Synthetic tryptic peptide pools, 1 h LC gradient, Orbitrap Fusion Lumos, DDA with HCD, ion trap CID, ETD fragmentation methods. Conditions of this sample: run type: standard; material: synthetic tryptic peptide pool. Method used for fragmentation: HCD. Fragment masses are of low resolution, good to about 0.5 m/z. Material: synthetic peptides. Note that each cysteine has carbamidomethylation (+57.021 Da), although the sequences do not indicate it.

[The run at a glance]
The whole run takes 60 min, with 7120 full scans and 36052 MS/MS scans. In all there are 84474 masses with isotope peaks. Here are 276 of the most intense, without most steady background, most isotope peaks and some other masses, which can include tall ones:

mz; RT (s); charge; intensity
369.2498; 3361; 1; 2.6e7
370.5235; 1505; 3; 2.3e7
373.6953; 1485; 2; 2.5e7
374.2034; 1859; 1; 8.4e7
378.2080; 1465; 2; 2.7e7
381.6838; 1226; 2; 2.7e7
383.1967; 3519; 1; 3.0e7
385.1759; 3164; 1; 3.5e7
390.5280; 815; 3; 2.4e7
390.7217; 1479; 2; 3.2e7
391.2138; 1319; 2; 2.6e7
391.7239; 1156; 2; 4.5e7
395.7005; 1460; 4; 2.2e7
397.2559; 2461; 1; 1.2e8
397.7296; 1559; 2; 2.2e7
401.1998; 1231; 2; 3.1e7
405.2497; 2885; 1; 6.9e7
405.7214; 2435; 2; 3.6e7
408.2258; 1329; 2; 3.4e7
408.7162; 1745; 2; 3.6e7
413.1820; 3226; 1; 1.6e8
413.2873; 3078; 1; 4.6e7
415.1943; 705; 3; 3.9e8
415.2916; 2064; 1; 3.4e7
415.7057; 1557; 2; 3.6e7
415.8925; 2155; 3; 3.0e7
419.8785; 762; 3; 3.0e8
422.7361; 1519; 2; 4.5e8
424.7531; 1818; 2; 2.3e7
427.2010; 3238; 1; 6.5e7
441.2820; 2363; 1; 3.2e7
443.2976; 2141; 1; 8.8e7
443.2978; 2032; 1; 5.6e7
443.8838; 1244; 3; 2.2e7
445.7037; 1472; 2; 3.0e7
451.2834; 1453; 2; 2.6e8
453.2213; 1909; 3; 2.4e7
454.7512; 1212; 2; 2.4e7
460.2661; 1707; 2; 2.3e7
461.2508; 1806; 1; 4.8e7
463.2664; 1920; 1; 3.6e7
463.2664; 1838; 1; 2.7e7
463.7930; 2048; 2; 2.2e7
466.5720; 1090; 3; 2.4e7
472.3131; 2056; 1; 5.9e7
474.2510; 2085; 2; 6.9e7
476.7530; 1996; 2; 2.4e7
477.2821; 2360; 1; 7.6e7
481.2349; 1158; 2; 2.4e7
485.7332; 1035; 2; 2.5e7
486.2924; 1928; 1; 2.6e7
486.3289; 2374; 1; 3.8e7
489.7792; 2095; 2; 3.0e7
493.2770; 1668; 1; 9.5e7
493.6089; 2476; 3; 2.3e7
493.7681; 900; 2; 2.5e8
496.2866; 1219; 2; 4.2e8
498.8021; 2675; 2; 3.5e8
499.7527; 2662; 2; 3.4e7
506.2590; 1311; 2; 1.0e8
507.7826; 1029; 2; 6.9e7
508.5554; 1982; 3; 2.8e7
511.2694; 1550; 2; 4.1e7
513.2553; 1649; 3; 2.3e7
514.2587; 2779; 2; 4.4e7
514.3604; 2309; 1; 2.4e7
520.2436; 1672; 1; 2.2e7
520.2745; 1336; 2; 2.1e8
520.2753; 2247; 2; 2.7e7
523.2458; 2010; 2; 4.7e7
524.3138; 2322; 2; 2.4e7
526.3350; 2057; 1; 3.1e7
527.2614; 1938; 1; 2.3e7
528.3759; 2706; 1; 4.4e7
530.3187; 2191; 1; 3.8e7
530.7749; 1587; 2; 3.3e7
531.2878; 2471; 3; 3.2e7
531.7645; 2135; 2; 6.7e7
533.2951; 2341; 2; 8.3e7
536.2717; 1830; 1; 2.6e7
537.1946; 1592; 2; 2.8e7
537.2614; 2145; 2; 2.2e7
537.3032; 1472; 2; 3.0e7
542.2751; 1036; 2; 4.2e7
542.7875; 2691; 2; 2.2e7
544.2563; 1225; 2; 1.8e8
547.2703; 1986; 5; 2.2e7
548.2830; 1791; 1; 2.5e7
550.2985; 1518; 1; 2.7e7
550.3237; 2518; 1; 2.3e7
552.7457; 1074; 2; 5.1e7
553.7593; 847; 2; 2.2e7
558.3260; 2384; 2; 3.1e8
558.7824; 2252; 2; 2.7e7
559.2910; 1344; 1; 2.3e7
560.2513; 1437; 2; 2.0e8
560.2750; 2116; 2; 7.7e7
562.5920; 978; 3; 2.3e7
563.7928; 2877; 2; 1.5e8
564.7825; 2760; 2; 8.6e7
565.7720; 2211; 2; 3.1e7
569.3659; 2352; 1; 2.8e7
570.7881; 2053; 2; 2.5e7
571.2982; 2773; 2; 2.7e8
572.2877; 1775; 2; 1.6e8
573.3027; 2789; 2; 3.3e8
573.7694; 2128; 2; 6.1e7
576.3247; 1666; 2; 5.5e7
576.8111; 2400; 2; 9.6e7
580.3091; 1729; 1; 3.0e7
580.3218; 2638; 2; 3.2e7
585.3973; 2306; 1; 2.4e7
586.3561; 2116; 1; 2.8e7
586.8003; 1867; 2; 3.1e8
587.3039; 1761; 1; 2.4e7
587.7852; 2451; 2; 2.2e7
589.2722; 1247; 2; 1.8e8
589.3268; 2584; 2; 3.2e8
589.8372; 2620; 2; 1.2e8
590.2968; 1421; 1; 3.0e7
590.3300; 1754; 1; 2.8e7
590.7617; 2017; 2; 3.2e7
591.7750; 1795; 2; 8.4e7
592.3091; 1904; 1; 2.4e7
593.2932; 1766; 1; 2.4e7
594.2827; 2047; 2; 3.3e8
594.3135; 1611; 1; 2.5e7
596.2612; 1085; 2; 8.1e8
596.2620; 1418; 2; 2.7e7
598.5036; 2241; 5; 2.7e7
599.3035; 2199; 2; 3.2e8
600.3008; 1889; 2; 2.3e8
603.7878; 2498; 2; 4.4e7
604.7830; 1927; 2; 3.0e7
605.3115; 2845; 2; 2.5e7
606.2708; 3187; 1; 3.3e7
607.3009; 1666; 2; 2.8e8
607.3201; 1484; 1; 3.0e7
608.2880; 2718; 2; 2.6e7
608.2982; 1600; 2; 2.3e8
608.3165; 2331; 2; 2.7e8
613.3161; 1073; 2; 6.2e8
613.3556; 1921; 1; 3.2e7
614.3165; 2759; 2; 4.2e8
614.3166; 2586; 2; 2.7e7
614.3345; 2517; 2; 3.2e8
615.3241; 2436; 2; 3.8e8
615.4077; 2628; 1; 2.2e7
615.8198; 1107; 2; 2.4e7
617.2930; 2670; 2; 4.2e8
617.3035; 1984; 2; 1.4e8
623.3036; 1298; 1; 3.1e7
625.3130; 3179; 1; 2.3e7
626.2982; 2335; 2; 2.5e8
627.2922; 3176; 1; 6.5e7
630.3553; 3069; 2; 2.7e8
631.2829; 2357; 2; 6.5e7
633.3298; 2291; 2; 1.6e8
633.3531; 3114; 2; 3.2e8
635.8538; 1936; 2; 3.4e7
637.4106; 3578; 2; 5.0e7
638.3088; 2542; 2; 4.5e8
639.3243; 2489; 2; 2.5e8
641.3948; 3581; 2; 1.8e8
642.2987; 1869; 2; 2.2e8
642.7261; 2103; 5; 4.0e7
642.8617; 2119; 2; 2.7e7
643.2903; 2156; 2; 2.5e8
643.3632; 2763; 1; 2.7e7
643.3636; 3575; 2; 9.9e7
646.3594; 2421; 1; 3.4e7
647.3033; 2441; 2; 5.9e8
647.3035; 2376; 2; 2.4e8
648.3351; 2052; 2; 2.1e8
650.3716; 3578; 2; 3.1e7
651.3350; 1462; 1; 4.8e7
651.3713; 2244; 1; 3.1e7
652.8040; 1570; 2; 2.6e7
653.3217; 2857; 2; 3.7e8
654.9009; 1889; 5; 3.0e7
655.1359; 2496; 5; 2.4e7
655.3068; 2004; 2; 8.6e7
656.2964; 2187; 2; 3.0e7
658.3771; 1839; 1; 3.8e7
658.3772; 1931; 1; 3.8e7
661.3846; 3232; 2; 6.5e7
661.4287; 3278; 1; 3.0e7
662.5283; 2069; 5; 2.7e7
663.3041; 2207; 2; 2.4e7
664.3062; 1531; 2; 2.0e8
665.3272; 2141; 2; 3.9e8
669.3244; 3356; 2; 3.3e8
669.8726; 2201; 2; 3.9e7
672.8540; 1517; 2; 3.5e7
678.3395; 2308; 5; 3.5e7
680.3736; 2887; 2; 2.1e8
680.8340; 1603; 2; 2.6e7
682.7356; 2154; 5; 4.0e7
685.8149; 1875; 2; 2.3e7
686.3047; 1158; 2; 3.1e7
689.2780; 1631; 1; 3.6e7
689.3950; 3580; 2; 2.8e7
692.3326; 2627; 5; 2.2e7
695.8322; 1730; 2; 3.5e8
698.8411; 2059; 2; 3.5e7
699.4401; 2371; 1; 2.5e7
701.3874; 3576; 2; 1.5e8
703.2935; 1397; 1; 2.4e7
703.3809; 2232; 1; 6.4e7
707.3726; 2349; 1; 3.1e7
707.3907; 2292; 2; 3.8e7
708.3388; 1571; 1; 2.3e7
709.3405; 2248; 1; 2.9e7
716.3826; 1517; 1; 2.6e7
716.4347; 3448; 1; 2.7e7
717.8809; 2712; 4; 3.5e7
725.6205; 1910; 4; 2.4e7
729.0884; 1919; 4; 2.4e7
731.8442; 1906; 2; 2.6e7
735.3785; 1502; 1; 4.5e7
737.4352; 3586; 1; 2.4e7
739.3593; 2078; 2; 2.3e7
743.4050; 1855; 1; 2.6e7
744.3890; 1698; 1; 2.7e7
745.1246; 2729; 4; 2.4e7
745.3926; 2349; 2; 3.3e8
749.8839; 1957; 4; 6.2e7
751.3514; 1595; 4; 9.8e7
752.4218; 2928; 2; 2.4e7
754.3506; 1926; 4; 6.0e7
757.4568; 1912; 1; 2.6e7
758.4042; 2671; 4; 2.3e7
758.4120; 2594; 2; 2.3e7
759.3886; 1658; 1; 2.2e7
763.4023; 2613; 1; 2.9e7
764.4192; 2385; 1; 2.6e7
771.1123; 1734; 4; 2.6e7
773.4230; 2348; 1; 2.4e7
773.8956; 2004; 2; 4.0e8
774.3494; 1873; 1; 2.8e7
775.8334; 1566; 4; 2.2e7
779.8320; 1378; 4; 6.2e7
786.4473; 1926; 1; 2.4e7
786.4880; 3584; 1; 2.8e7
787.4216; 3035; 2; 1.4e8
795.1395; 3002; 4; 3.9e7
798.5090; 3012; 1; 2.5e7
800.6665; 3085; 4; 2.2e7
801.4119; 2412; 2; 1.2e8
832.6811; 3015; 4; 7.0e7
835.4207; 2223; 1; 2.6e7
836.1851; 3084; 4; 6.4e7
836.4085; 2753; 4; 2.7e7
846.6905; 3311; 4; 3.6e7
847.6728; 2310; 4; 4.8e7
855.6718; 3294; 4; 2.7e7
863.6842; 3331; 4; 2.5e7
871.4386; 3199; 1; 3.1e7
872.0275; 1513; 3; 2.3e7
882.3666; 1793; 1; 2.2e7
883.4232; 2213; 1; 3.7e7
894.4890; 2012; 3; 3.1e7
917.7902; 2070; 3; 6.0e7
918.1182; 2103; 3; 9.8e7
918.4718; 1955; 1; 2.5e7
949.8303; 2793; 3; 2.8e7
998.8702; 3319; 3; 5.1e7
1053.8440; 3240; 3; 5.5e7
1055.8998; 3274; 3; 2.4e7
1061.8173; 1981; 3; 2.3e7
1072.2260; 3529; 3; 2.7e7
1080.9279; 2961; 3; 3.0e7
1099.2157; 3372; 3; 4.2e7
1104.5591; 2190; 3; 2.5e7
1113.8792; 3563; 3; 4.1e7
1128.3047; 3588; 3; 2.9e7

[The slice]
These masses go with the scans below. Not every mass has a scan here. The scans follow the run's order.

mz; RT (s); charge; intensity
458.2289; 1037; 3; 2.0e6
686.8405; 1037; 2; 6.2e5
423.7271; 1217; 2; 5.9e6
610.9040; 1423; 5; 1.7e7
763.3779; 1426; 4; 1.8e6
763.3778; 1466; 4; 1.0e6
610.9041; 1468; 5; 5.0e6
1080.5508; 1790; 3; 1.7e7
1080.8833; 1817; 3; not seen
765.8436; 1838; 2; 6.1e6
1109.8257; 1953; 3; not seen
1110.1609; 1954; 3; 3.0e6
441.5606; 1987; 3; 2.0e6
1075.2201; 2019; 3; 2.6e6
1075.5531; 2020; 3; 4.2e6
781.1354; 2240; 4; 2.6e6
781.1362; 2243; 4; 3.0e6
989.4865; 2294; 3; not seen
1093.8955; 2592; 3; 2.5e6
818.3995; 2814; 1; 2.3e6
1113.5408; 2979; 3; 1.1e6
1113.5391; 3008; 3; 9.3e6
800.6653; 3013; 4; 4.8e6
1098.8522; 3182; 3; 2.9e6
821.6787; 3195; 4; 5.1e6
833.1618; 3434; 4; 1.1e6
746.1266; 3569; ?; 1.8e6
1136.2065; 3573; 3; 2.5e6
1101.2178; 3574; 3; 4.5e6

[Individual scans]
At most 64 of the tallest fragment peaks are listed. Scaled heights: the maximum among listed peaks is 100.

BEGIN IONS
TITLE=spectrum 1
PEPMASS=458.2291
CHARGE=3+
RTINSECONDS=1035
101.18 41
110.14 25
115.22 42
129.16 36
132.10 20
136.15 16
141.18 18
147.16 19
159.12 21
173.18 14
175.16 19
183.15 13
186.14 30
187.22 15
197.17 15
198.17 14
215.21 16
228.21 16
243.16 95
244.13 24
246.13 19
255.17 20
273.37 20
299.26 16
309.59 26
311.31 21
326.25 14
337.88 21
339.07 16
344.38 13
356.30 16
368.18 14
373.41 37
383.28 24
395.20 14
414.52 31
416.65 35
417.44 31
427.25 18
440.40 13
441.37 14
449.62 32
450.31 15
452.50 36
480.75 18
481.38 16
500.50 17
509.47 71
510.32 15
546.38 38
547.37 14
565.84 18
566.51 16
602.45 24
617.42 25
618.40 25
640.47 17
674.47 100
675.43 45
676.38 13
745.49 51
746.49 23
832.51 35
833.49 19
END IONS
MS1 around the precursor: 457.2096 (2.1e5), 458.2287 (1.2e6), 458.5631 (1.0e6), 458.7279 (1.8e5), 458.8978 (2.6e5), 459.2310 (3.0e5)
Best candidate: GGQLGGASAGAYHAR 0.99
Explained peaks: imm. H at 110.14 | b2+ at 115.22 | imm. Y at 136.15 | y1+ at 175.16 | a3+ at 215.21 | y2-H2O+ at 228.21 | b3+ at 243.16 | y2+ at 246.13 | y6++ at 337.88 | b4+ at 356.30 | y7++ at 373.41 | y3+ at 383.28 | b11++ at 414.52 | y8++ at 416.65 | y10++ at 480.75 | y11++ at 509.47 | y4+ at 546.38 | y4+ iso1 at 547.37 | y12++ at 565.84 | y5+ at 617.42 | y6+ at 674.47 | y6+ iso1 at 675.43 | y7+ at 745.49 | y7+ iso1 at 746.49 | y8+ at 832.51 | y8+ iso1 at 833.49

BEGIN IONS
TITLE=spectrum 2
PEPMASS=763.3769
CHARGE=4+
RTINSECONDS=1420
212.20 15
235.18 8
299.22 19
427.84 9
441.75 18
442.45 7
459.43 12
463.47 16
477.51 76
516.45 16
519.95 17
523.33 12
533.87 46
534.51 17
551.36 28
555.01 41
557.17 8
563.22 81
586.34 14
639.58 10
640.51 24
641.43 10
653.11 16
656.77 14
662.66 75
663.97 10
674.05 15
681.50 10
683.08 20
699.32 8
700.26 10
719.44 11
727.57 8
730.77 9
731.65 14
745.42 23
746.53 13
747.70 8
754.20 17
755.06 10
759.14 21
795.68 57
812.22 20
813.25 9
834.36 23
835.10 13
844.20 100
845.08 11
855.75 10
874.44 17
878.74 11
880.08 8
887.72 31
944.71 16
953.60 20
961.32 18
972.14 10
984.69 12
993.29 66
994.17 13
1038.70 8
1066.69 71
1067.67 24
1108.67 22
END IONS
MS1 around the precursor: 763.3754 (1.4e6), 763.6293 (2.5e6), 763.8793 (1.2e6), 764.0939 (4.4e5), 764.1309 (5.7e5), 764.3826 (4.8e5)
Best candidate: PGSTAHPPHAIPNSPPSTPVPHSM(ox)PPSPSR 0.99
Explained peaks: b10++ at 477.51 | b11++ at 533.87 | b6+ at 551.36 | y10++ at 555.01 | y16-H2O+++ at 557.17 | y16+++ at 563.22 | b13++ at 639.58 | y6+ at 640.51 | y6+ iso1 at 641.43 | y12++ at 653.11 | y19+++ at 662.66 | b14++ at 683.08 | b15++ at 731.65 | b8+ at 745.42 | b8+ iso1 at 746.53 | precursor-H2O++++ at 759.14 | y15++ at 795.68 | y16++ at 844.20 | y8+ at 874.44 | y17++ at 887.72 | y18++ at 944.71 | b10+ at 953.60 | b20++ at 972.14 | y19++ at 993.29 | a11+ at 1038.70 | b11+ at 1066.69 | b11+ iso1 at 1067.67 | y10+ at 1108.67

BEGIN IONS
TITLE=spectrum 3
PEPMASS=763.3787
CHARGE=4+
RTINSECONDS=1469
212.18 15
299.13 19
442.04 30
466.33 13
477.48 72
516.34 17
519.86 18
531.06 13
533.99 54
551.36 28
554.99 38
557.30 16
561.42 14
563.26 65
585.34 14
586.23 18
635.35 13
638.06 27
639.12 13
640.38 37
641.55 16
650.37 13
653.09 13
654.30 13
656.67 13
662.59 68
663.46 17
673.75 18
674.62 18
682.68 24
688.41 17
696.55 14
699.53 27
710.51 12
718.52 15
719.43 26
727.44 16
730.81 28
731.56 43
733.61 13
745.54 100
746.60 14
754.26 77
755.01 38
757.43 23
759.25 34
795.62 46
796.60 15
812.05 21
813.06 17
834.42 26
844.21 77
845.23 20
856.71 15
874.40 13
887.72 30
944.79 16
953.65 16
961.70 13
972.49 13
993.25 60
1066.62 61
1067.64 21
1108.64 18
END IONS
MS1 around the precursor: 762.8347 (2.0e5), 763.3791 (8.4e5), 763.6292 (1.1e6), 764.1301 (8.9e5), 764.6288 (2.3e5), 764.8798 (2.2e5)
Same precursor as scan 2. Shared peaks include that scan's y12++, y15++, y16++, y16+++, y17++, y18++, y19++ and y19+++.
Best candidate: PGSTAHPPHAIPNSPPSTPVPHSM(ox)PPSPSR 0.99
Explained peaks: b9++ at 442.04 | b10++ at 477.48 | b11++ at 533.99 | b6+ at 551.36 | y10++ at 554.99 | y16+++ at 563.26 | y6+ at 640.38 | y6+ iso1 at 641.55 | y12++ at 653.09 | y19+++ at 662.59 | b8-H2O+ at 727.44 | b15++ at 731.56 | b8+ at 745.54 | b8+ iso1 at 746.60 | precursor-H2O++++ at 759.25 | y15++ at 795.62 | y24+++ at 834.42 | y16++ at 844.21 | y8+ at 874.40 | y17++ at 887.72 | y18++ at 944.79 | b10+ at 953.65 | b20++ at 972.49 | y19++ at 993.25 | b11+ at 1066.62 | b11+ iso1 at 1067.64 | y10+ at 1108.64

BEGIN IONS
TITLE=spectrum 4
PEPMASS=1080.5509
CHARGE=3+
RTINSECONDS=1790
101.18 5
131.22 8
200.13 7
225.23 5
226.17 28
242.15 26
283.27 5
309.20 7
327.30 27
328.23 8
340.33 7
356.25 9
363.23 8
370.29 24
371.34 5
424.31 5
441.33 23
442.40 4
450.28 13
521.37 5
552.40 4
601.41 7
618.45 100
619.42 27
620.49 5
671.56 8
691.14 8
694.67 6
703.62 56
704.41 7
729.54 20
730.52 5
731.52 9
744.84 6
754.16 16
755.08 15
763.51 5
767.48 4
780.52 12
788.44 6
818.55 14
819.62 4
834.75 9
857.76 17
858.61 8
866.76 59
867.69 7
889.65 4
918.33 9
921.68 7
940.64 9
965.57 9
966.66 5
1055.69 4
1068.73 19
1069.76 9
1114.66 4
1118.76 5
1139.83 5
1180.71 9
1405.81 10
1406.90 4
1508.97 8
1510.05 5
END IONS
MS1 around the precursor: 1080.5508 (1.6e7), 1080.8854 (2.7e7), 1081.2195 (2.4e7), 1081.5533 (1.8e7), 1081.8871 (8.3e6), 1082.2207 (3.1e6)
Best candidate: LQQAPNQPKIYVQPQTPQSQM(ox)SLPASSEK 0.99
Explained peaks: b2-NH3+ at 225.23 | b2+ at 242.15 | y3+ at 363.23 | b3+ at 370.29 | b3+ iso1 at 371.34 | b4-NH3+ at 424.31 | b4+ at 441.33 | b4+ iso1 at 442.40 | y4+ at 450.28 | y6-NH3+ at 601.41 | y6+ at 618.45 | y6+ iso1 at 619.42 | b12++ at 691.14 | y13++ at 703.62 | y7+ at 731.52 | y14++ at 754.16 | b7-NH3+ at 763.51 | b7+ at 780.52 | y8+ at 818.55 | y8+ iso1 at 819.62 | y16-H2O++ or y23-H2O+++ at 857.76 | y16++ at 866.76 | b16++ at 918.33 | y17-H2O++ at 921.68 | y9+ at 965.57 | b10+ at 1118.76 | y11+ at 1180.71 | y13+ at 1405.81 | y13+ iso1 at 1406.90 | b13+ at 1508.97 | b13+ iso1 at 1510.05

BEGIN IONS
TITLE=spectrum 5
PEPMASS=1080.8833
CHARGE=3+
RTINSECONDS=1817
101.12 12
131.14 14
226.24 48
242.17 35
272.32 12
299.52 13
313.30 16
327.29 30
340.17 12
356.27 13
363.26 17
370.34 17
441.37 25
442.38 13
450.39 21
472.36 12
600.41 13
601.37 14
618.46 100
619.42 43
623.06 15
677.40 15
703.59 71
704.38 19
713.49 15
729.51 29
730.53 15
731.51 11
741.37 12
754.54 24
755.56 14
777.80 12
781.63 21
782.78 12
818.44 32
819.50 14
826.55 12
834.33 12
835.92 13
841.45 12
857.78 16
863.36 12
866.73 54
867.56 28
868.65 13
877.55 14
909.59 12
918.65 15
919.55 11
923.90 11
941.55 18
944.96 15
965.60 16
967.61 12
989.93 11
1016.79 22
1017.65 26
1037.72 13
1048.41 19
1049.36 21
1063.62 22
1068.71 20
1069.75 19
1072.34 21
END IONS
Best candidate: LQQAPNQPKIYVQPQTPQSQM(ox)SLPASSEK selected as M+1 0.25; LQQAPN(deam)QPKIYVQPQTPQSQM(ox)SLPASSEK 0.15; LQQAPNQ(deam)PKIYVQPQTPQSQM(ox)SLPASSEK 0.15; LQQAPNQPKIYVQ(deam)PQTPQSQM(ox)SLPASSEK 0.05
Explained peaks (first sequence): b2+ at 242.17 | y3+ at 363.26 | b3+ at 370.34 | b4+ at 441.37 | y4+ at 450.39 | y6-H2O+ at 600.41 | y6-NH3+ at 601.37 | y6+ at 618.46 | y6+ iso1 at 619.42 | y13++ at 703.59 | y7-H2O+ at 713.49 | y8+ at 818.44 | y8+ iso1 at 819.50 | y16++ at 866.73 | b8+ at 877.55 | y9+ at 965.60

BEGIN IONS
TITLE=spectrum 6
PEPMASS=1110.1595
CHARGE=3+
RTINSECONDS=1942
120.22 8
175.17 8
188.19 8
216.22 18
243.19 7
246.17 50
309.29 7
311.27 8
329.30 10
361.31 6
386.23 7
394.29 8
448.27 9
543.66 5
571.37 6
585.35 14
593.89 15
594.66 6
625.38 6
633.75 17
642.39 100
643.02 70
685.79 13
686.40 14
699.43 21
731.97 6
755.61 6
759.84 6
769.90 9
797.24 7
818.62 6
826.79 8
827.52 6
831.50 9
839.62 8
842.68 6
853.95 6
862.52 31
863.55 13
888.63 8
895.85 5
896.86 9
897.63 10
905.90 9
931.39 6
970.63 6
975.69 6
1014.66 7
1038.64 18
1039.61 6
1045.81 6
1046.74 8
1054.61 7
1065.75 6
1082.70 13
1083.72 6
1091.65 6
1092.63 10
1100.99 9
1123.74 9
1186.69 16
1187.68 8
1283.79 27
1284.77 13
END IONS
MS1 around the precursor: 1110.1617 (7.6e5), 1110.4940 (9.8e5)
Best candidate: NTLENCVNHPCQANASFSPPNIYNHSDAR selected as M+1 0.60; NTLENCVNHPCQAN(deam)ASFSPPNIYNHSDAR 0.10; NTLENCVNHPCQANASFSPPN(deam)IYNHSDAR 0.10
Explained peaks (first sequence): imm. F at 120.22 | y1+ at 175.17 | a2+ at 188.19 | b2+ at 216.22 | y2+ at 246.17 | b3-H2O+ at 311.27 | b3+ at 329.30 | y3+ at 361.31 | y4+ at 448.27 | y5+ at 585.35 | y10++ at 593.89 | y11++ at 642.39 | y6+ at 699.43 | b13++ at 769.90 | b14++ at 826.79 | b7+ at 831.50 | y7+ at 862.52 | y7+ iso1 at 863.55 | b16++ at 905.90 | b17-H2O++ at 970.63 | y8+ at 975.69 | a9+ at 1054.61 | b9+ at 1082.70 | b9+ iso1 at 1083.72 | y20++ at 1123.74 | y10+ at 1186.69 | y10+ iso1 at 1187.68 | y11+ at 1283.79 | y11+ iso1 at 1284.77

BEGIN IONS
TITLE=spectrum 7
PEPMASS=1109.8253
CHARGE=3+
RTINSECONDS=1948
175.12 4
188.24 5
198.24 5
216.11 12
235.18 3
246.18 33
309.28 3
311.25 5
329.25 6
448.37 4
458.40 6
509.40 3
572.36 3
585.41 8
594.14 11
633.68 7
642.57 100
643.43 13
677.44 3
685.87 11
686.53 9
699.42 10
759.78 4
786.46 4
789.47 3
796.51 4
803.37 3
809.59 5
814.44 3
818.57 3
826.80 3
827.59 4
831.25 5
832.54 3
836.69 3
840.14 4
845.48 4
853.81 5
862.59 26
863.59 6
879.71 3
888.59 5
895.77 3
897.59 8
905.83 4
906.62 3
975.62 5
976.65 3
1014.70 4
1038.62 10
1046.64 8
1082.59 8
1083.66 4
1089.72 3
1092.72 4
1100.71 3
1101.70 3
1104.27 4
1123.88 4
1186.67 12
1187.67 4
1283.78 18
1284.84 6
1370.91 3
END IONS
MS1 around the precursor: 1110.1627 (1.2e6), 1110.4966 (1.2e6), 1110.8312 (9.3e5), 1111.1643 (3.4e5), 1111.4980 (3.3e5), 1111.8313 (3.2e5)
Best candidate: NTLENCVNHPCQANASFSPPNIYNHSDAR 0.99
Explained peaks: y1+ at 175.12 | a2+ at 188.24 | b2-H2O+ at 198.24 | b2+ at 216.11 | y2+ at 246.18 | b3-H2O+ at 311.25 | b3+ at 329.25 | y4+ at 448.37 | b4+ at 458.40 | b5+ at 572.36 | y5+ at 585.41 | y10++ at 594.14 | y11++ at 642.57 | y12++ at 685.87 | y6+ at 699.42 | b7-NH3+ at 814.44 | y7-NH3+ at 845.48 | y7+ or b15++ at 862.59 | y16++ at 895.77 | y8+ at 975.62 | y8+ iso1 at 976.65 | y27+++ at 1038.62 | b9+ at 1082.59 | b9+ iso1 at 1083.66 | y9+ at 1089.72 | y20++ at 1123.88 | y10+ at 1186.67 | y10+ iso1 at 1187.67 | y11+ at 1283.78 | y11+ iso1 at 1284.84 | y12+ at 1370.91

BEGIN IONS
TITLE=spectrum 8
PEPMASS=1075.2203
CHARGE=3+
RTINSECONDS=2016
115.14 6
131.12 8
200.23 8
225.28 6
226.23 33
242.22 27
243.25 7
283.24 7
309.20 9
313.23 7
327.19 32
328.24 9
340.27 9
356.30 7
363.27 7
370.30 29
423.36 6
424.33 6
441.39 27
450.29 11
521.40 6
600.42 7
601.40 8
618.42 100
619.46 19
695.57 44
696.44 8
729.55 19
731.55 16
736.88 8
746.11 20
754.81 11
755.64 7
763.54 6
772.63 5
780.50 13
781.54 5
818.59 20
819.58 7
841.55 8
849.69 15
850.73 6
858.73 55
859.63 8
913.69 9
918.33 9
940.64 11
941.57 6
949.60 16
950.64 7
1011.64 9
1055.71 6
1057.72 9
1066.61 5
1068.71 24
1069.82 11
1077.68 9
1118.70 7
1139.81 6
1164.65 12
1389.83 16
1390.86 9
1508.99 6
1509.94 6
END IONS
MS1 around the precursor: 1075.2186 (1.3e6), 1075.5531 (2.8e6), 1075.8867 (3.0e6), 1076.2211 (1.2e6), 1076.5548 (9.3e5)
Relative to scan 4, the neutral mass is about 15.99 Da lighter. The peaks in common include scan 4's b10+, b13+, b16++, y3+, y4+, y6+, y7+ and y8+. Shifted by that mass, divided by the ion's charge: scan 4's y9+ to 949.60, y11+ to 1164.65, y13+ to 1389.83, y13++ to 695.57, y14++ to 746.11.
Best candidate: LQQAPNQPKIYVQPQTPQSQMSLPASSEK 0.99
Explained peaks: b2-NH3+ at 225.28 | b2+ at 242.22 | y3+ at 363.27 | b3+ at 370.30 | b4-H2O+ at 423.36 | b4+ at 441.39 | y4+ at 450.29 | y6-H2O+ at 600.42 | y6-NH3+ at 601.40 | y6+ at 618.42 | y6+ iso1 at 619.46 | y13++ at 695.57 | y7+ at 731.55 | y14-H2O++ at 736.88 | y14++ at 746.11 | b7-NH3+ at 763.54 | b7+ at 780.50 | b7+ iso1 at 781.54 | y8+ at 818.59 | y8+ iso1 at 819.58 | y16-H2O++ at 849.69 | y16++ at 858.73 | y17-H2O++ at 913.69 | b16++ at 918.33 | y9+ at 949.60 | y9+ iso1 at 950.64 | y10+ at 1077.68 | b10+ at 1118.70 | y11+ at 1164.65 | y13+ at 1389.83 | y13+ iso1 at 1390.86 | b13+ at 1508.99 | b13+ iso1 at 1509.94

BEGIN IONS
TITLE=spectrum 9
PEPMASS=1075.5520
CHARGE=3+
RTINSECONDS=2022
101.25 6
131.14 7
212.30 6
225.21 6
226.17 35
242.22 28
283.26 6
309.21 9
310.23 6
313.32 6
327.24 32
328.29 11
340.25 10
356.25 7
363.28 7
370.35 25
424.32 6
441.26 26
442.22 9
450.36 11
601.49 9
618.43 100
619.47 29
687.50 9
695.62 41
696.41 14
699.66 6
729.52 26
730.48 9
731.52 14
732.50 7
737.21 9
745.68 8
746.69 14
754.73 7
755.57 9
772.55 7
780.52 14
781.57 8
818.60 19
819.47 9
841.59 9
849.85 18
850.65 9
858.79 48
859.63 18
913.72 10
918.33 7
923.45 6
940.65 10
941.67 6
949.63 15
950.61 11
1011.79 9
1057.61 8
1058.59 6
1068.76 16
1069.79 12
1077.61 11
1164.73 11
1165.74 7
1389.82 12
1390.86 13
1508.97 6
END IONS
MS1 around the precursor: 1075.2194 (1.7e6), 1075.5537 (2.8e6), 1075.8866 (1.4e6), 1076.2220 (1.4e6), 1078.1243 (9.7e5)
Best candidate: LQQAPNQPKIYVQPQTPQSQMSLPASSEK selected as M+1 0.60; LQQAPNQPKIYVQPQ(deam)TPQSQMSLPASSEK 0.15; LQQAPNQPKIYVQPQTPQ(deam)SQMSLPASSEK 0.05
Explained peaks (first sequence): b2-NH3+ at 225.21 | b2+ at 242.22 | y3+ at 363.28 | b3+ at 370.35 | b4-NH3+ at 424.32 | b4+ at 441.26 | b4+ iso1 at 442.22 | y4+ at 450.36 | y6-NH3+ at 601.49 | y6+ at 618.43 | y6+ iso1 at 619.47 | y13++ at 695.62 | y7+ at 731.52 | y7+ iso1 at 732.50 | y14-H2O++ at 737.21 | b7+ at 780.52 | b7+ iso1 at 781.57 | y8+ at 818.60 | y8+ iso1 at 819.47 | y16++ at 858.79 | y17-H2O++ at 913.72 | b16++ at 918.33 | y9+ at 949.63 | y9+ iso1 at 950.61 | y10+ at 1077.61 | y11+ at 1164.73 | y11+ iso1 at 1165.74 | y13+ at 1389.82 | y13+ iso1 at 1390.86 | b13+ at 1508.97

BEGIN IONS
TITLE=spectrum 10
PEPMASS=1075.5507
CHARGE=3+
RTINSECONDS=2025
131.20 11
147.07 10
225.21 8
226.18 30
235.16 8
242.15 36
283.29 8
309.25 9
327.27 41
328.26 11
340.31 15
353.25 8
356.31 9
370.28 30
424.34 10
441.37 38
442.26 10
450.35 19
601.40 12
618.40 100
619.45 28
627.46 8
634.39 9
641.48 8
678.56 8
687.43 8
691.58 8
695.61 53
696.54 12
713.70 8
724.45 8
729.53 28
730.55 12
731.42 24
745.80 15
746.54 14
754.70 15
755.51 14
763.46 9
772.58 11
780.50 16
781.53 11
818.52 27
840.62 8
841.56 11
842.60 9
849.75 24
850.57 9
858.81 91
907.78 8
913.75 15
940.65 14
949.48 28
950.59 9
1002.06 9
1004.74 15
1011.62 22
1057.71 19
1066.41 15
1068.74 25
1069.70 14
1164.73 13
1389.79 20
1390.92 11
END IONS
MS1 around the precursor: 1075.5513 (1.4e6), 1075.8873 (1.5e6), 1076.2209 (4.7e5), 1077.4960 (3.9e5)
Best candidate: LQQAPNQPKIYVQPQ(deam)TPQSQMSLPASSEK 0.30; LQQAPNQPKIYVQPQTPQSQMSLPASSEK selected as M+1 0.25; LQQAPNQPKIYVQ(deam)PQTPQSQMSLPASSEK 0.20; LQQAPNQ(deam)PKIYVQPQTPQSQMSLPASSEK 0.05
Explained peaks (first sequence): y1+ at 147.07 | b2-NH3+ at 225.21 | b2+ at 242.15 | b3-NH3+ at 353.25 | b3+ at 370.28 | b4-NH3+ at 424.34 | b4+ at 441.37 | b4+ iso1 at 442.26 | y4+ at 450.35 | y6-NH3+ at 601.40 | y6+ at 618.40 | y6+ iso1 at 619.45 | b6-H2O+ at 634.39 | b11++ at 641.48 | y13++ at 695.61 | y7+ at 731.42 | y14++ at 745.80 | b7-NH3+ at 763.46 | b7+ at 780.50 | y8+ at 818.52 | y23+++ or y16++ at 858.81 | y9+ at 949.48 | y9+ iso1 at 950.59 | y11+ at 1164.73 | y13+ at 1389.79 | y13+ iso1 at 1390.92

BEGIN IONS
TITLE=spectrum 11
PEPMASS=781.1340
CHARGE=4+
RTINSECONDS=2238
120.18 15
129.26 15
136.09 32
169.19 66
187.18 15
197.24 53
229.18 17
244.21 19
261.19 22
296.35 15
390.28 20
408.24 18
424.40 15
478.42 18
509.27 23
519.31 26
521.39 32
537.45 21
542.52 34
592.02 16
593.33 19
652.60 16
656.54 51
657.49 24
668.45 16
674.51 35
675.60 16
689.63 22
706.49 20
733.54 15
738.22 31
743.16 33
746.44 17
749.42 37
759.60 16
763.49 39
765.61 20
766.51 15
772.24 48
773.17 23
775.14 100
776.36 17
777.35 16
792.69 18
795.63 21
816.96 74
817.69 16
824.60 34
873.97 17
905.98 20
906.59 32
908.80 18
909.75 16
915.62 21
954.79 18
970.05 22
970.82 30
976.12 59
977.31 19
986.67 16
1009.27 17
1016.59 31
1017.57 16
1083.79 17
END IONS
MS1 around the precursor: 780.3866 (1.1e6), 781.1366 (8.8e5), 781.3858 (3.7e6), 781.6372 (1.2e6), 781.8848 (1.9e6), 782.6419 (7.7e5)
Best candidate: PVVQIHPPSGAVEYVGNM(ox)TLTCHVEGGTR 0.99
Explained peaks: imm. Y at 136.09 | a2+ at 169.19 | b2+ at 197.24 | b3+ at 296.35 | y4+ at 390.28 | b4+ at 424.40 | b9++ at 478.42 | y5+ at 519.31 | b5+ at 537.45 | b11++ at 542.52 | b12++ at 592.02 | b13++ or b6-H2O+ at 656.54 | b6+ at 674.51 | b6+ iso1 at 675.60 | y12++ at 689.63 | b14++ at 738.22 | y14++ at 775.14 | y23+++ at 816.96 | y15++ at 824.60 | y16++ at 905.98 | y8+ at 915.62 | y17++ at 970.82 | y27+++ at 976.12 | y9+ at 1016.59 | y9+ iso1 at 1017.57 | b11+ at 1083.79

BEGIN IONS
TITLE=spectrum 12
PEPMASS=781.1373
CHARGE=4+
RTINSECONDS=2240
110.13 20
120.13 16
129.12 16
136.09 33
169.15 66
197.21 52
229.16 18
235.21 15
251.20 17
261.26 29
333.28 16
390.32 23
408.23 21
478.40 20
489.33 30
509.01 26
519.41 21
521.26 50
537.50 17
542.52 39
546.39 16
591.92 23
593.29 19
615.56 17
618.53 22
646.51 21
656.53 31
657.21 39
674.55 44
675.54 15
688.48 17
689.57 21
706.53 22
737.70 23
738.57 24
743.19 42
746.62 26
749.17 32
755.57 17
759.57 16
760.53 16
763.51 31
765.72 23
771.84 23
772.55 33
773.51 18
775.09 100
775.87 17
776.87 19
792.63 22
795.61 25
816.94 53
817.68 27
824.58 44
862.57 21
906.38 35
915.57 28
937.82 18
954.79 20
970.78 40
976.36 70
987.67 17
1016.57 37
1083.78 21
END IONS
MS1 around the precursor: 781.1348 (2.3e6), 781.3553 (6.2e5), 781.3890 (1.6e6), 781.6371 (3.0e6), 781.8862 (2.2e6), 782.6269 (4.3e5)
Same precursor as scan 11 and at about the same time. Shared peaks include scan 11's y8+, y9+, y12++, y14++, y15++, y16++, y17++ and y23+++.
Best candidate: PVVQIHPPSGAVEYVGNM(ox)TLTCHVEGGTR 0.99
Explained peaks: imm. H at 110.13 | imm. Y at 136.09 | a2+ at 169.15 | b2+ at 197.21 | y3+ at 333.28 | y4+ at 390.32 | b9++ at 478.40 | y9++ at 509.01 | y5+ at 519.41 | b5+ at 537.50 | b11++ at 542.52 | b12++ at 591.92 | y6+ at 618.53 | a6+ at 646.51 | b13++ or b6-H2O+ at 656.53 | b6+ at 674.55 | b6+ iso1 at 675.54 | y12++ at 689.57 | y7+ at 755.57 | y14++ at 775.09 | precursor-H2O++++ at 776.87 | y23+++ at 816.94 | y15++ at 824.58 | y16++ at 906.38 | y8+ at 915.57 | y17++ at 970.78 | y9+ at 1016.57 | b11+ at 1083.78

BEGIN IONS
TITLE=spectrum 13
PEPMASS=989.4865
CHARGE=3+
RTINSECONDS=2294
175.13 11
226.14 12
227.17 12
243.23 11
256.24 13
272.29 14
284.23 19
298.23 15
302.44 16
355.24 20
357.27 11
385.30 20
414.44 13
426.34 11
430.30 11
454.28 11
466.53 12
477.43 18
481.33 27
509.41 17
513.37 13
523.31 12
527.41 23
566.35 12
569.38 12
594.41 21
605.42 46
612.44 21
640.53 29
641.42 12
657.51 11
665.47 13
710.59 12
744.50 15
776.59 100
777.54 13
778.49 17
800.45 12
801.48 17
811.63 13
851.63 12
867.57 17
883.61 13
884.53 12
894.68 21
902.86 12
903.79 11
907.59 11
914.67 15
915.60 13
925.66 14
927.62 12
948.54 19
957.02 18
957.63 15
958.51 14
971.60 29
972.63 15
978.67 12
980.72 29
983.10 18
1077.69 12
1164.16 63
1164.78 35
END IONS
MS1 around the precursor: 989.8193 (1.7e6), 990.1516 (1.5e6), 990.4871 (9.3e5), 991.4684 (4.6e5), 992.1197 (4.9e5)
Best candidate: GDLPWAPPEAQAPSTAGAGDVAEHQVAPAR 0.90
Explained peaks: y1+ at 175.13 | y4+ at 414.44 | y5+ at 513.37 | b5+ at 569.38 | y24+++ at 776.59 | y7+ at 778.49 | y18++ at 867.57 | y19++ at 902.86 | y8+ at 907.59 | y9+ at 978.67 | y10+ at 1077.69 | y24++ at 1164.16

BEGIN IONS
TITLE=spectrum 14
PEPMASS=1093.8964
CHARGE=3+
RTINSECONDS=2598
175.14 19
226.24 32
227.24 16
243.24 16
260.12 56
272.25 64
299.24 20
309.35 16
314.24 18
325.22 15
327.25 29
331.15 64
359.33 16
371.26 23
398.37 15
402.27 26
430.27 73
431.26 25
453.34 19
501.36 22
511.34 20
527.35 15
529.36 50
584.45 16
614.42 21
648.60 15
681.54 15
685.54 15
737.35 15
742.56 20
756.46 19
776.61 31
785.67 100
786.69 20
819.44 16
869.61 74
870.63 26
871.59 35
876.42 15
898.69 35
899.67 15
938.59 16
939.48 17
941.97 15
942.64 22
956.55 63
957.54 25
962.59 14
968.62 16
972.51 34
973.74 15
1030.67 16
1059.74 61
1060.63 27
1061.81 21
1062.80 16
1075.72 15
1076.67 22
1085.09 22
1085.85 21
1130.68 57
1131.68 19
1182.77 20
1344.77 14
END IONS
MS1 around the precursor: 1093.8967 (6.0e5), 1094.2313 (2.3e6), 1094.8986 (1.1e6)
Best candidate: MQAVVPLNKMTAISPEPQTLASTEQNEVPR 0.99
Explained peaks: y1+ at 175.14 | b2-NH3+ at 243.24 | b2+ at 260.12 | y2+ at 272.25 | b3+ at 331.15 | y3+ at 371.26 | a4+ at 402.27 | b4+ at 430.27 | b4+ iso1 at 431.26 | a5+ at 501.36 | b5-H2O+ at 511.34 | b5+ at 529.36 | y5+ at 614.42 | y6+ at 742.56 | y14++ at 785.67 | y7+ at 871.59 | y16++ at 898.69 | y17++ at 941.97 | b18++ at 968.62 | y8+ at 972.51 | y9+ at 1059.74 | y9+ iso1 at 1060.63 | b20++ or y20-H2O++ at 1075.72 | y10+ at 1130.68 | y10+ iso1 at 1131.68 | y12+ at 1344.77

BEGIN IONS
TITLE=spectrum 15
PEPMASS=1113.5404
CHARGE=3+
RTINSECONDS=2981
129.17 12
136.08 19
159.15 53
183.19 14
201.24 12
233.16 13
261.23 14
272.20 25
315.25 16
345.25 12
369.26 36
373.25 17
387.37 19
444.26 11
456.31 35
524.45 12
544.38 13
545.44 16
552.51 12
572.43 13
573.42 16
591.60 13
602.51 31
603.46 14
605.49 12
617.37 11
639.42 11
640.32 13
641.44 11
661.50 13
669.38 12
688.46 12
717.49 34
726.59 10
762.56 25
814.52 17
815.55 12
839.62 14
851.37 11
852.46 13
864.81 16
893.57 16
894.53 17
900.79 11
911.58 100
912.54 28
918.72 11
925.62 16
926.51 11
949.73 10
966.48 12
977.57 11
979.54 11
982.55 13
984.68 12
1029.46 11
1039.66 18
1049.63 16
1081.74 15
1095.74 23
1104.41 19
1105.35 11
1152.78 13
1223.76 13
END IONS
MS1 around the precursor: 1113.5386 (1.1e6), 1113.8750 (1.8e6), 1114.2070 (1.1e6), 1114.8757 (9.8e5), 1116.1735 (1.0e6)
Best candidate: LSWWQAQESCEQQFGHLALQPPDGVLASR 0.99
Explained peaks: imm. W at 159.15 | b2-H2O+ at 183.19 | b2+ at 201.24 | y3-H2O+ at 315.25 | b3-H2O+ at 369.26 | b3+ at 387.37 | y9++ at 456.31 | y5+ at 545.44 | b4+ at 573.42 | y6+ at 602.51 | y6+ iso1 at 603.46 | y7+ at 717.49 | y8+ at 814.52 | y16++ at 839.62 | y9-H2O+ at 893.57 | y9-NH3+ or y17-H2O++ at 894.53 | y9+ at 911.58 | y9+ iso1 at 912.54 | y10+ at 1039.66 | b17-H2O++ at 1049.63 | y11+ at 1152.78 | y12+ at 1223.76

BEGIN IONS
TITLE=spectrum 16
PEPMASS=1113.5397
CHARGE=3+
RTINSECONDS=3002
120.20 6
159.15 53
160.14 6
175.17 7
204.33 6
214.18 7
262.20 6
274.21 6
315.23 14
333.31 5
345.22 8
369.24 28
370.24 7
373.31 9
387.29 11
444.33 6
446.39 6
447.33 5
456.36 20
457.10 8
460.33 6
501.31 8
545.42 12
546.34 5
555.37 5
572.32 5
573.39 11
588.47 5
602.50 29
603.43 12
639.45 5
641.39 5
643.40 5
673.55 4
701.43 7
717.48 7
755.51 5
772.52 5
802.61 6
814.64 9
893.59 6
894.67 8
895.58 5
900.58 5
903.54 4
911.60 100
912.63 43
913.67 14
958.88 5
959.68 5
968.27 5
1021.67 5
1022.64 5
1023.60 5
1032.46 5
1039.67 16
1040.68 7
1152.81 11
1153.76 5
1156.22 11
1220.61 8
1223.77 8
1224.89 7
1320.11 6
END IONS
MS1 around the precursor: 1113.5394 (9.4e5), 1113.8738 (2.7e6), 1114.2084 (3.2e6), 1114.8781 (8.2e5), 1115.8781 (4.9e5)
The same precursor as scan 15 and at about the same time. Recurring here: scan 15's y6+, y7+, y8+, y9+, y9++, y10+, y11+ and y12+.
Best candidate: LSWWQAQESCEQQFGHLALQPPDGVLASR 0.99
Explained peaks: imm. F at 120.20 | imm. W at 159.15 | y1+ at 175.17 | y2+ at 262.20 | y3-H2O+ at 315.23 | y3+ at 333.31 | b3-H2O+ at 369.24 | b3-H2O+ iso1 at 370.24 | b3+ at 387.29 | y4+ at 446.39 | y9++ at 456.36 | y5+ at 545.42 | y5+ iso1 at 546.34 | b4-H2O+ at 555.37 | b4+ at 573.39 | y6+ at 602.50 | y6+ iso1 at 603.43 | b5+ at 701.43 | y7+ at 717.48 | b6-NH3+ at 755.51 | b6+ at 772.52 | y8+ at 814.64 | y9-H2O+ at 893.59 | y17-H2O++ or y9-NH3+ at 894.67 | b7+ at 900.58 | y17++ at 903.54 | y9+ at 911.60 | y9+ iso1 at 912.63 | y10-H2O+ at 1021.67 | y10+ at 1039.67 | y10+ iso1 at 1040.68 | y11+ at 1152.81 | y11+ iso1 at 1153.76 | y12+ at 1223.77 | y12+ iso1 at 1224.89

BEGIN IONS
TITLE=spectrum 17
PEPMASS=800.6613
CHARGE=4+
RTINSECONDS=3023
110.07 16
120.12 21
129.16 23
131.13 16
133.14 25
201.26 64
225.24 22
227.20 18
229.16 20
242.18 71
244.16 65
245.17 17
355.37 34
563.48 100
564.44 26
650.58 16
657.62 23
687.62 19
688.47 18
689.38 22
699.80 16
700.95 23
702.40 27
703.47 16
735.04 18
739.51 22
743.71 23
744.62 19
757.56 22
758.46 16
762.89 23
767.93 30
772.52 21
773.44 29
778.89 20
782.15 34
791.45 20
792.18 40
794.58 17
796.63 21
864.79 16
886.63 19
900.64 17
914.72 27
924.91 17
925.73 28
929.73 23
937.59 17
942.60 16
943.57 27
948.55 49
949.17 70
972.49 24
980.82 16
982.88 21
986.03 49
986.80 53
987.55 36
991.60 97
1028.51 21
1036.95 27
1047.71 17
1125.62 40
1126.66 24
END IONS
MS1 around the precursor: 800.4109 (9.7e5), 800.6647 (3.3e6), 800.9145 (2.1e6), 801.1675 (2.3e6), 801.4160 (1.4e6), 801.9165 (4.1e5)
Best candidate: IQLAPAVHLALPTCSLLTSSPPLEGCCHR selected as M+1 0.99
Explained peaks: imm. H at 110.07 | b2-NH3+ at 225.24 | b2+ at 242.18 | b3+ at 355.37 | y9++ at 563.48 | y11++ at 650.58 | y5+ at 689.38 | y12++ at 700.95 | b14++ at 743.71 | y13++ at 757.56 | y16++ at 937.59 | b9+ at 943.57 | y26+++ at 949.17 | y27+++ at 986.80 | y8+ at 1028.51 | y9+ at 1125.62 | y9+ iso1 at 1126.66

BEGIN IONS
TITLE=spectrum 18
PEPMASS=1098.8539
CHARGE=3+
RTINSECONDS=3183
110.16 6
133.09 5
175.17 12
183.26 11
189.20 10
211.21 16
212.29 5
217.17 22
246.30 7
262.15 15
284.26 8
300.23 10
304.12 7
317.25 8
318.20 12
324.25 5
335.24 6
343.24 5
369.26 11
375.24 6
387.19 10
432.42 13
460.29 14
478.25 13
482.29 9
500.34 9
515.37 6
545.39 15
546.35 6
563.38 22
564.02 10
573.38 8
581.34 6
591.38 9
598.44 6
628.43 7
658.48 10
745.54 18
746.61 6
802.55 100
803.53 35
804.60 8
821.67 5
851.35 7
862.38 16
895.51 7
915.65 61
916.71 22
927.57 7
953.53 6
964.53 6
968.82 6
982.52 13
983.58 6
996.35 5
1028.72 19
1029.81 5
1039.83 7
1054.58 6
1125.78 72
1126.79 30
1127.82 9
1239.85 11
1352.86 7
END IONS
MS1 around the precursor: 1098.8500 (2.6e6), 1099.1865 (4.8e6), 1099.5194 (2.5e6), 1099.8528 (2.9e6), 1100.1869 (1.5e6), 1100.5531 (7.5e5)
Best candidate: SETCISNDFYSHMPVGETNPLIGSLLQER 0.99
Explained peaks: imm. H at 110.16 | y1+ at 175.17 | a2+ at 189.20 | b2+ at 217.17 | b3-H2O+ at 300.23 | y2+ at 304.12 | b3+ at 318.20 | y3+ at 432.42 | b4-H2O+ at 460.29 | b4+ at 478.25 | y4+ at 545.39 | y4+ iso1 at 546.35 | a5+ or y10++ at 563.38 | b5-H2O+ at 573.38 | b5+ at 591.38 | y5+ at 658.48 | y6+ at 745.54 | y6+ iso1 at 746.61 | y7+ at 802.55 | y7+ iso1 at 803.53 | y16++ at 862.38 | y8+ at 915.65 | y8+ iso1 at 916.71 | y17++ at 927.57 | y18++ at 996.35 | y9+ at 1028.72 | y9+ iso1 at 1029.81 | y19++ at 1039.83 | b9+ at 1054.58 | y10+ at 1125.78 | y10+ iso1 at 1126.79 | y11+ at 1239.85 | y24++ at 1352.86

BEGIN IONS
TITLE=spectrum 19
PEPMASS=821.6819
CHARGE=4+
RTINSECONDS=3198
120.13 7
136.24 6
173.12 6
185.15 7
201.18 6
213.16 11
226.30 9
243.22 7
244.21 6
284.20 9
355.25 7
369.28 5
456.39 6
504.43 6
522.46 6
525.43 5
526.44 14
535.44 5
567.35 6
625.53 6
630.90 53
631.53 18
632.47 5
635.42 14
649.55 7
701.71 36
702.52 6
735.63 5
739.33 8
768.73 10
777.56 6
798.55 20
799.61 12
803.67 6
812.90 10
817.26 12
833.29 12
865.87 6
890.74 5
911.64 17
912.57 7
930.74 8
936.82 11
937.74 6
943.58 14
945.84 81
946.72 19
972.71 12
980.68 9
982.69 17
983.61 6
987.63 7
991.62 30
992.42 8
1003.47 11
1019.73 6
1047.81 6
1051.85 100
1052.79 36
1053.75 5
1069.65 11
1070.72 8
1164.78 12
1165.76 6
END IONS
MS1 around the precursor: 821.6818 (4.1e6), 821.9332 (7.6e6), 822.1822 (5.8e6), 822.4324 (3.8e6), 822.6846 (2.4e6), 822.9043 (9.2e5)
Best candidate: AEIAHLYIASLPDPQEATACLELKFNQIK 0.99
Explained peaks: imm. F at 120.13 | imm. Y at 136.24 | a2+ at 173.12 | b2+ at 201.18 | b8++ at 456.39 | b5-H2O+ at 504.43 | b5+ at 522.46 | b10++ at 535.44 | y16+++ at 630.90 | y5-H2O+ or b12-H2O++ at 631.53 | b6+ at 635.42 | y5+ at 649.55 | y18+++ at 701.71 | y19+++ at 739.33 | y13++ at 768.73 | y6+ at 777.56 | b7+ at 798.55 | b7+ iso1 at 799.61 | precursor-H2O++++ at 817.26 | y14++ at 833.29 | y7+ at 890.74 | b8+ at 911.64 | b8+ iso1 at 912.57 | y16-H2O++ at 936.82 | y16++ at 945.84 | b9+ at 982.69 | b9+ iso1 at 983.61 | b19-H2O++ at 987.63 | y17++ at 1003.47 | y8+ at 1019.73 | y18++ at 1051.85 | b10+ at 1069.65 | b10+ iso1 at 1070.72 | b11-H2O+ at 1164.78 | b11-H2O+ iso1 at 1165.76

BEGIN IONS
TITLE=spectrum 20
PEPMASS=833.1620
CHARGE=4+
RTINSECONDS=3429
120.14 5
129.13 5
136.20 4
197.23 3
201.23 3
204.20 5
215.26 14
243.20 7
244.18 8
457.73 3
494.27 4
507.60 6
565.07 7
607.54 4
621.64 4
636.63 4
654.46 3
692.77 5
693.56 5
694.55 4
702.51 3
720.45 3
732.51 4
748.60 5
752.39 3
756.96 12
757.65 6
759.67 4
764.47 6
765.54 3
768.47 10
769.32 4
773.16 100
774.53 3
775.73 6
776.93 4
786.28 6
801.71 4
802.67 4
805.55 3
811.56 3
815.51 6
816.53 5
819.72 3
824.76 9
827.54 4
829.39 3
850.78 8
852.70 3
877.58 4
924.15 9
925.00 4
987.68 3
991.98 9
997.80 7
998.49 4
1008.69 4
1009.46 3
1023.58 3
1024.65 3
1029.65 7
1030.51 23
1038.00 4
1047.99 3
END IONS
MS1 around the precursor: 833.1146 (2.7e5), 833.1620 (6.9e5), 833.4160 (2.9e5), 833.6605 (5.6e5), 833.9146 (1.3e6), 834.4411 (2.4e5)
Best candidate: EIPPEAVKEYVDIM(ox)EWLVGTHLATGESDGK 0.90
Explained peaks: imm. Y at 136.20 | y2+ at 204.20 | a2+ at 215.26 | b2+ at 243.20 | y8+ at 764.47 | y8+ iso1 at 765.54 | b20+++ at 773.16 | y9+ at 877.58 | y17++ at 924.15

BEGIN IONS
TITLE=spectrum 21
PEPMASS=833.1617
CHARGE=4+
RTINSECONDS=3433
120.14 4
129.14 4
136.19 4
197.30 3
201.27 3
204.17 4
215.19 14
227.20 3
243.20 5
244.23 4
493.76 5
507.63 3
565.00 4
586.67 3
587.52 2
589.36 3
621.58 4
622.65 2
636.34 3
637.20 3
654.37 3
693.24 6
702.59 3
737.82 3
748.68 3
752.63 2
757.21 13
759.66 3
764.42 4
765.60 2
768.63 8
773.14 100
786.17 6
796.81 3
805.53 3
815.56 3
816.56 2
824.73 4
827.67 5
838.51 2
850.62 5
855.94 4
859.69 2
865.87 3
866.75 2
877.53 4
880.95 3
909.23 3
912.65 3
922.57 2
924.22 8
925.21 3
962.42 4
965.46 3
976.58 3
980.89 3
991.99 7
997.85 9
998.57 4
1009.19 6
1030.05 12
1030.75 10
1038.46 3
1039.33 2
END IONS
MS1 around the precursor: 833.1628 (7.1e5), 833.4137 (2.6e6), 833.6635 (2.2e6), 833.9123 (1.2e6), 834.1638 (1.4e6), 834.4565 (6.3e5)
The same precursor as scan 20 and at about the same time. The peaks in common include scan 20's b2+, b20+++, y2+, y8+, y9+ and y17++.
Best candidate: EIPPEAVKEYVDIM(ox)EWLVGTHLATGESDGK 0.98
Explained peaks: imm. Y at 136.19 | y2+ at 204.17 | a2+ at 215.19 | b2+ at 243.20 | y8+ at 764.42 | y8+ iso1 at 765.60 | b20+++ at 773.14 | y15++ at 786.17 | y9+ at 877.53 | y17++ at 924.22 | b9-NH3+ at 976.58 | y27+++ at 997.85 | b17++ or y28+++ at 1030.05

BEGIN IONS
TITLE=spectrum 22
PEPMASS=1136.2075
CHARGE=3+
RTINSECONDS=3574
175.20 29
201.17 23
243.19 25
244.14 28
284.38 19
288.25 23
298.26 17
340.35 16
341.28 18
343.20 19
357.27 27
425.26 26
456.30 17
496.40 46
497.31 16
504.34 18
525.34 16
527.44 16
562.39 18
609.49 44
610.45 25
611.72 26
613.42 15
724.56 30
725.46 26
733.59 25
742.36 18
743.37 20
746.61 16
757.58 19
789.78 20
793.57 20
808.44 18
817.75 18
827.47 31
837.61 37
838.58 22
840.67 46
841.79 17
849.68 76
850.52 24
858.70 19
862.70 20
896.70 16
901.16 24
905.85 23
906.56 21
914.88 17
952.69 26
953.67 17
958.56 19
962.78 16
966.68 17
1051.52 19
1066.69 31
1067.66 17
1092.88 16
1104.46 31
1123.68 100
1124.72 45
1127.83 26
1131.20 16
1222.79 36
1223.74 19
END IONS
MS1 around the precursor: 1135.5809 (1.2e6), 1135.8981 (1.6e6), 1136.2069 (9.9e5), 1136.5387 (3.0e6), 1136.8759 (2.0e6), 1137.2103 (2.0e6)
Best candidate: ISTDCYDM(ox)FHNLTTIINEVGNDLDIAHLR 0.99
Explained peaks: y1+ at 175.20 | b2+ at 201.17 | y2+ at 288.25 | y3+ at 425.26 | y4+ at 496.40 | y4+ iso1 at 497.31 | y10++ at 562.39 | y5+ at 609.49 | y6+ at 724.56 | y13++ at 733.59 | b12++ at 757.58 | a7+ at 827.47 | y7+ at 837.61 | y7+ iso1 at 838.58 | b14-H2O++ at 849.68 | b14++ at 858.70 | b15++ at 914.88 | y8+ at 952.69 | y8+ iso1 at 953.67 | y9+ at 1066.69 | y9+ iso1 at 1067.66 | y10+ at 1123.68 | y10+ iso1 at 1124.72 | y11+ at 1222.79 | y11+ iso1 at 1223.74

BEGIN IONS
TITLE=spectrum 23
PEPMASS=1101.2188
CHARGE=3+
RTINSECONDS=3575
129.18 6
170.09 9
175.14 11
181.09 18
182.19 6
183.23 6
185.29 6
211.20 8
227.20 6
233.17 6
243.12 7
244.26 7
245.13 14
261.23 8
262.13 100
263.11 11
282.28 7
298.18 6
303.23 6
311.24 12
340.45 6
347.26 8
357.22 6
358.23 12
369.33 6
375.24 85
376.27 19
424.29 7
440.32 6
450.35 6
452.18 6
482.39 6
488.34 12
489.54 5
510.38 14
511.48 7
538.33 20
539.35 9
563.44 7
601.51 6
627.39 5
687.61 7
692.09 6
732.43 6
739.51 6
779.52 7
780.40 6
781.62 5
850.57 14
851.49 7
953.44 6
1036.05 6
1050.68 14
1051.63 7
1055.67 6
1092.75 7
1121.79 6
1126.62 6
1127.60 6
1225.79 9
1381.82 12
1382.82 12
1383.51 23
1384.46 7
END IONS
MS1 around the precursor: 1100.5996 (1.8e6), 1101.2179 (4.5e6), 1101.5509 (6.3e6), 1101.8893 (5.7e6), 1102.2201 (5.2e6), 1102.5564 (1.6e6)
Best candidate: NM(ox)LYPLALSYLCHAVSAPYASLASELFQR 0.99
Explained peaks: y1+ at 175.14 | b2-H2O+ at 244.26 | b2-NH3+ at 245.13 | b2+ at 262.13 | y4++ at 282.28 | y2+ at 303.23 | a3+ at 347.26 | b3-H2O+ at 357.22 | b3-NH3+ at 358.23 | b3+ at 375.24 | b3+ iso1 at 376.27 | y3+ at 450.35 | y8++ at 482.39 | b9++ or a4+ at 510.38 | b4+ at 538.33 | b4+ iso1 at 539.35 | y4+ at 563.44 | y6+ at 779.52 | y7+ at 850.57 | y7+ iso1 at 851.49 | y9+ at 1050.68 | y10+ at 1121.79 | b20++ at 1126.62 | y12+ at 1381.82

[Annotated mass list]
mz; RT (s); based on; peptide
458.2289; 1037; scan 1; GGQLGGASAGAYHAR
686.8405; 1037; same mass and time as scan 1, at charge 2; GGQLGGASAGAYHAR
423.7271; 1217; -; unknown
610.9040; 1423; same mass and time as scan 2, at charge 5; PGSTAHPPHAIPNSPPSTPVPHSM(ox)PPSPSR
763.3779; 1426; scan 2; PGSTAHPPHAIPNSPPSTPVPHSM(ox)PPSPSR
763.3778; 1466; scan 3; PGSTAHPPHAIPNSPPSTPVPHSM(ox)PPSPSR
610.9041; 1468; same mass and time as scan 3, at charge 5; PGSTAHPPHAIPNSPPSTPVPHSM(ox)PPSPSR
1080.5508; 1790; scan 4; LQQAPNQPKIYVQPQTPQSQM(ox)SLPASSEK
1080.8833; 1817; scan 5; LQQAPNQPKIYVQPQTPQSQM(ox)SLPASSEK selected as M+1 (only a guess)
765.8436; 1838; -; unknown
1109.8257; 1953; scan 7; NTLENCVNHPCQANASFSPPNIYNHSDAR
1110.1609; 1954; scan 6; NTLENCVNHPCQANASFSPPNIYNHSDAR selected as M+1 (uncertain)
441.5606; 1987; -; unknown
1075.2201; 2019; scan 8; LQQAPNQPKIYVQPQTPQSQMSLPASSEK
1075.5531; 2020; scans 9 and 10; LQQAPNQPKIYVQPQTPQSQMSLPASSEK selected as M+1 (uncertain)
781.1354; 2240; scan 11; PVVQIHPPSGAVEYVGNM(ox)TLTCHVEGGTR
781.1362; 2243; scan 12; PVVQIHPPSGAVEYVGNM(ox)TLTCHVEGGTR
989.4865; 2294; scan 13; GDLPWAPPEAQAPSTAGAGDVAEHQVAPAR
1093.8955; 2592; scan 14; MQAVVPLNKMTAISPEPQTLASTEQNEVPR
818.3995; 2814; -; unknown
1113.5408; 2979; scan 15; LSWWQAQESCEQQFGHLALQPPDGVLASR
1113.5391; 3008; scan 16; LSWWQAQESCEQQFGHLALQPPDGVLASR
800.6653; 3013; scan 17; IQLAPAVHLALPTCSLLTSSPPLEGCCHR selected as M+1
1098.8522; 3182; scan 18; SETCISNDFYSHMPVGETNPLIGSLLQER
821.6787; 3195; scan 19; AEIAHLYIASLPDPQEATACLELKFNQIK
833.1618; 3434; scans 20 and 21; EIPPEAVKEYVDIM(ox)EWLVGTHLATGESDGK
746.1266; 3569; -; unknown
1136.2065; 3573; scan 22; ISTDCYDM(ox)FHNLTTIINEVGNDLDIAHLR
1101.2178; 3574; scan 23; NM(ox)LYPLALSYLCHAVSAPYASLASELFQR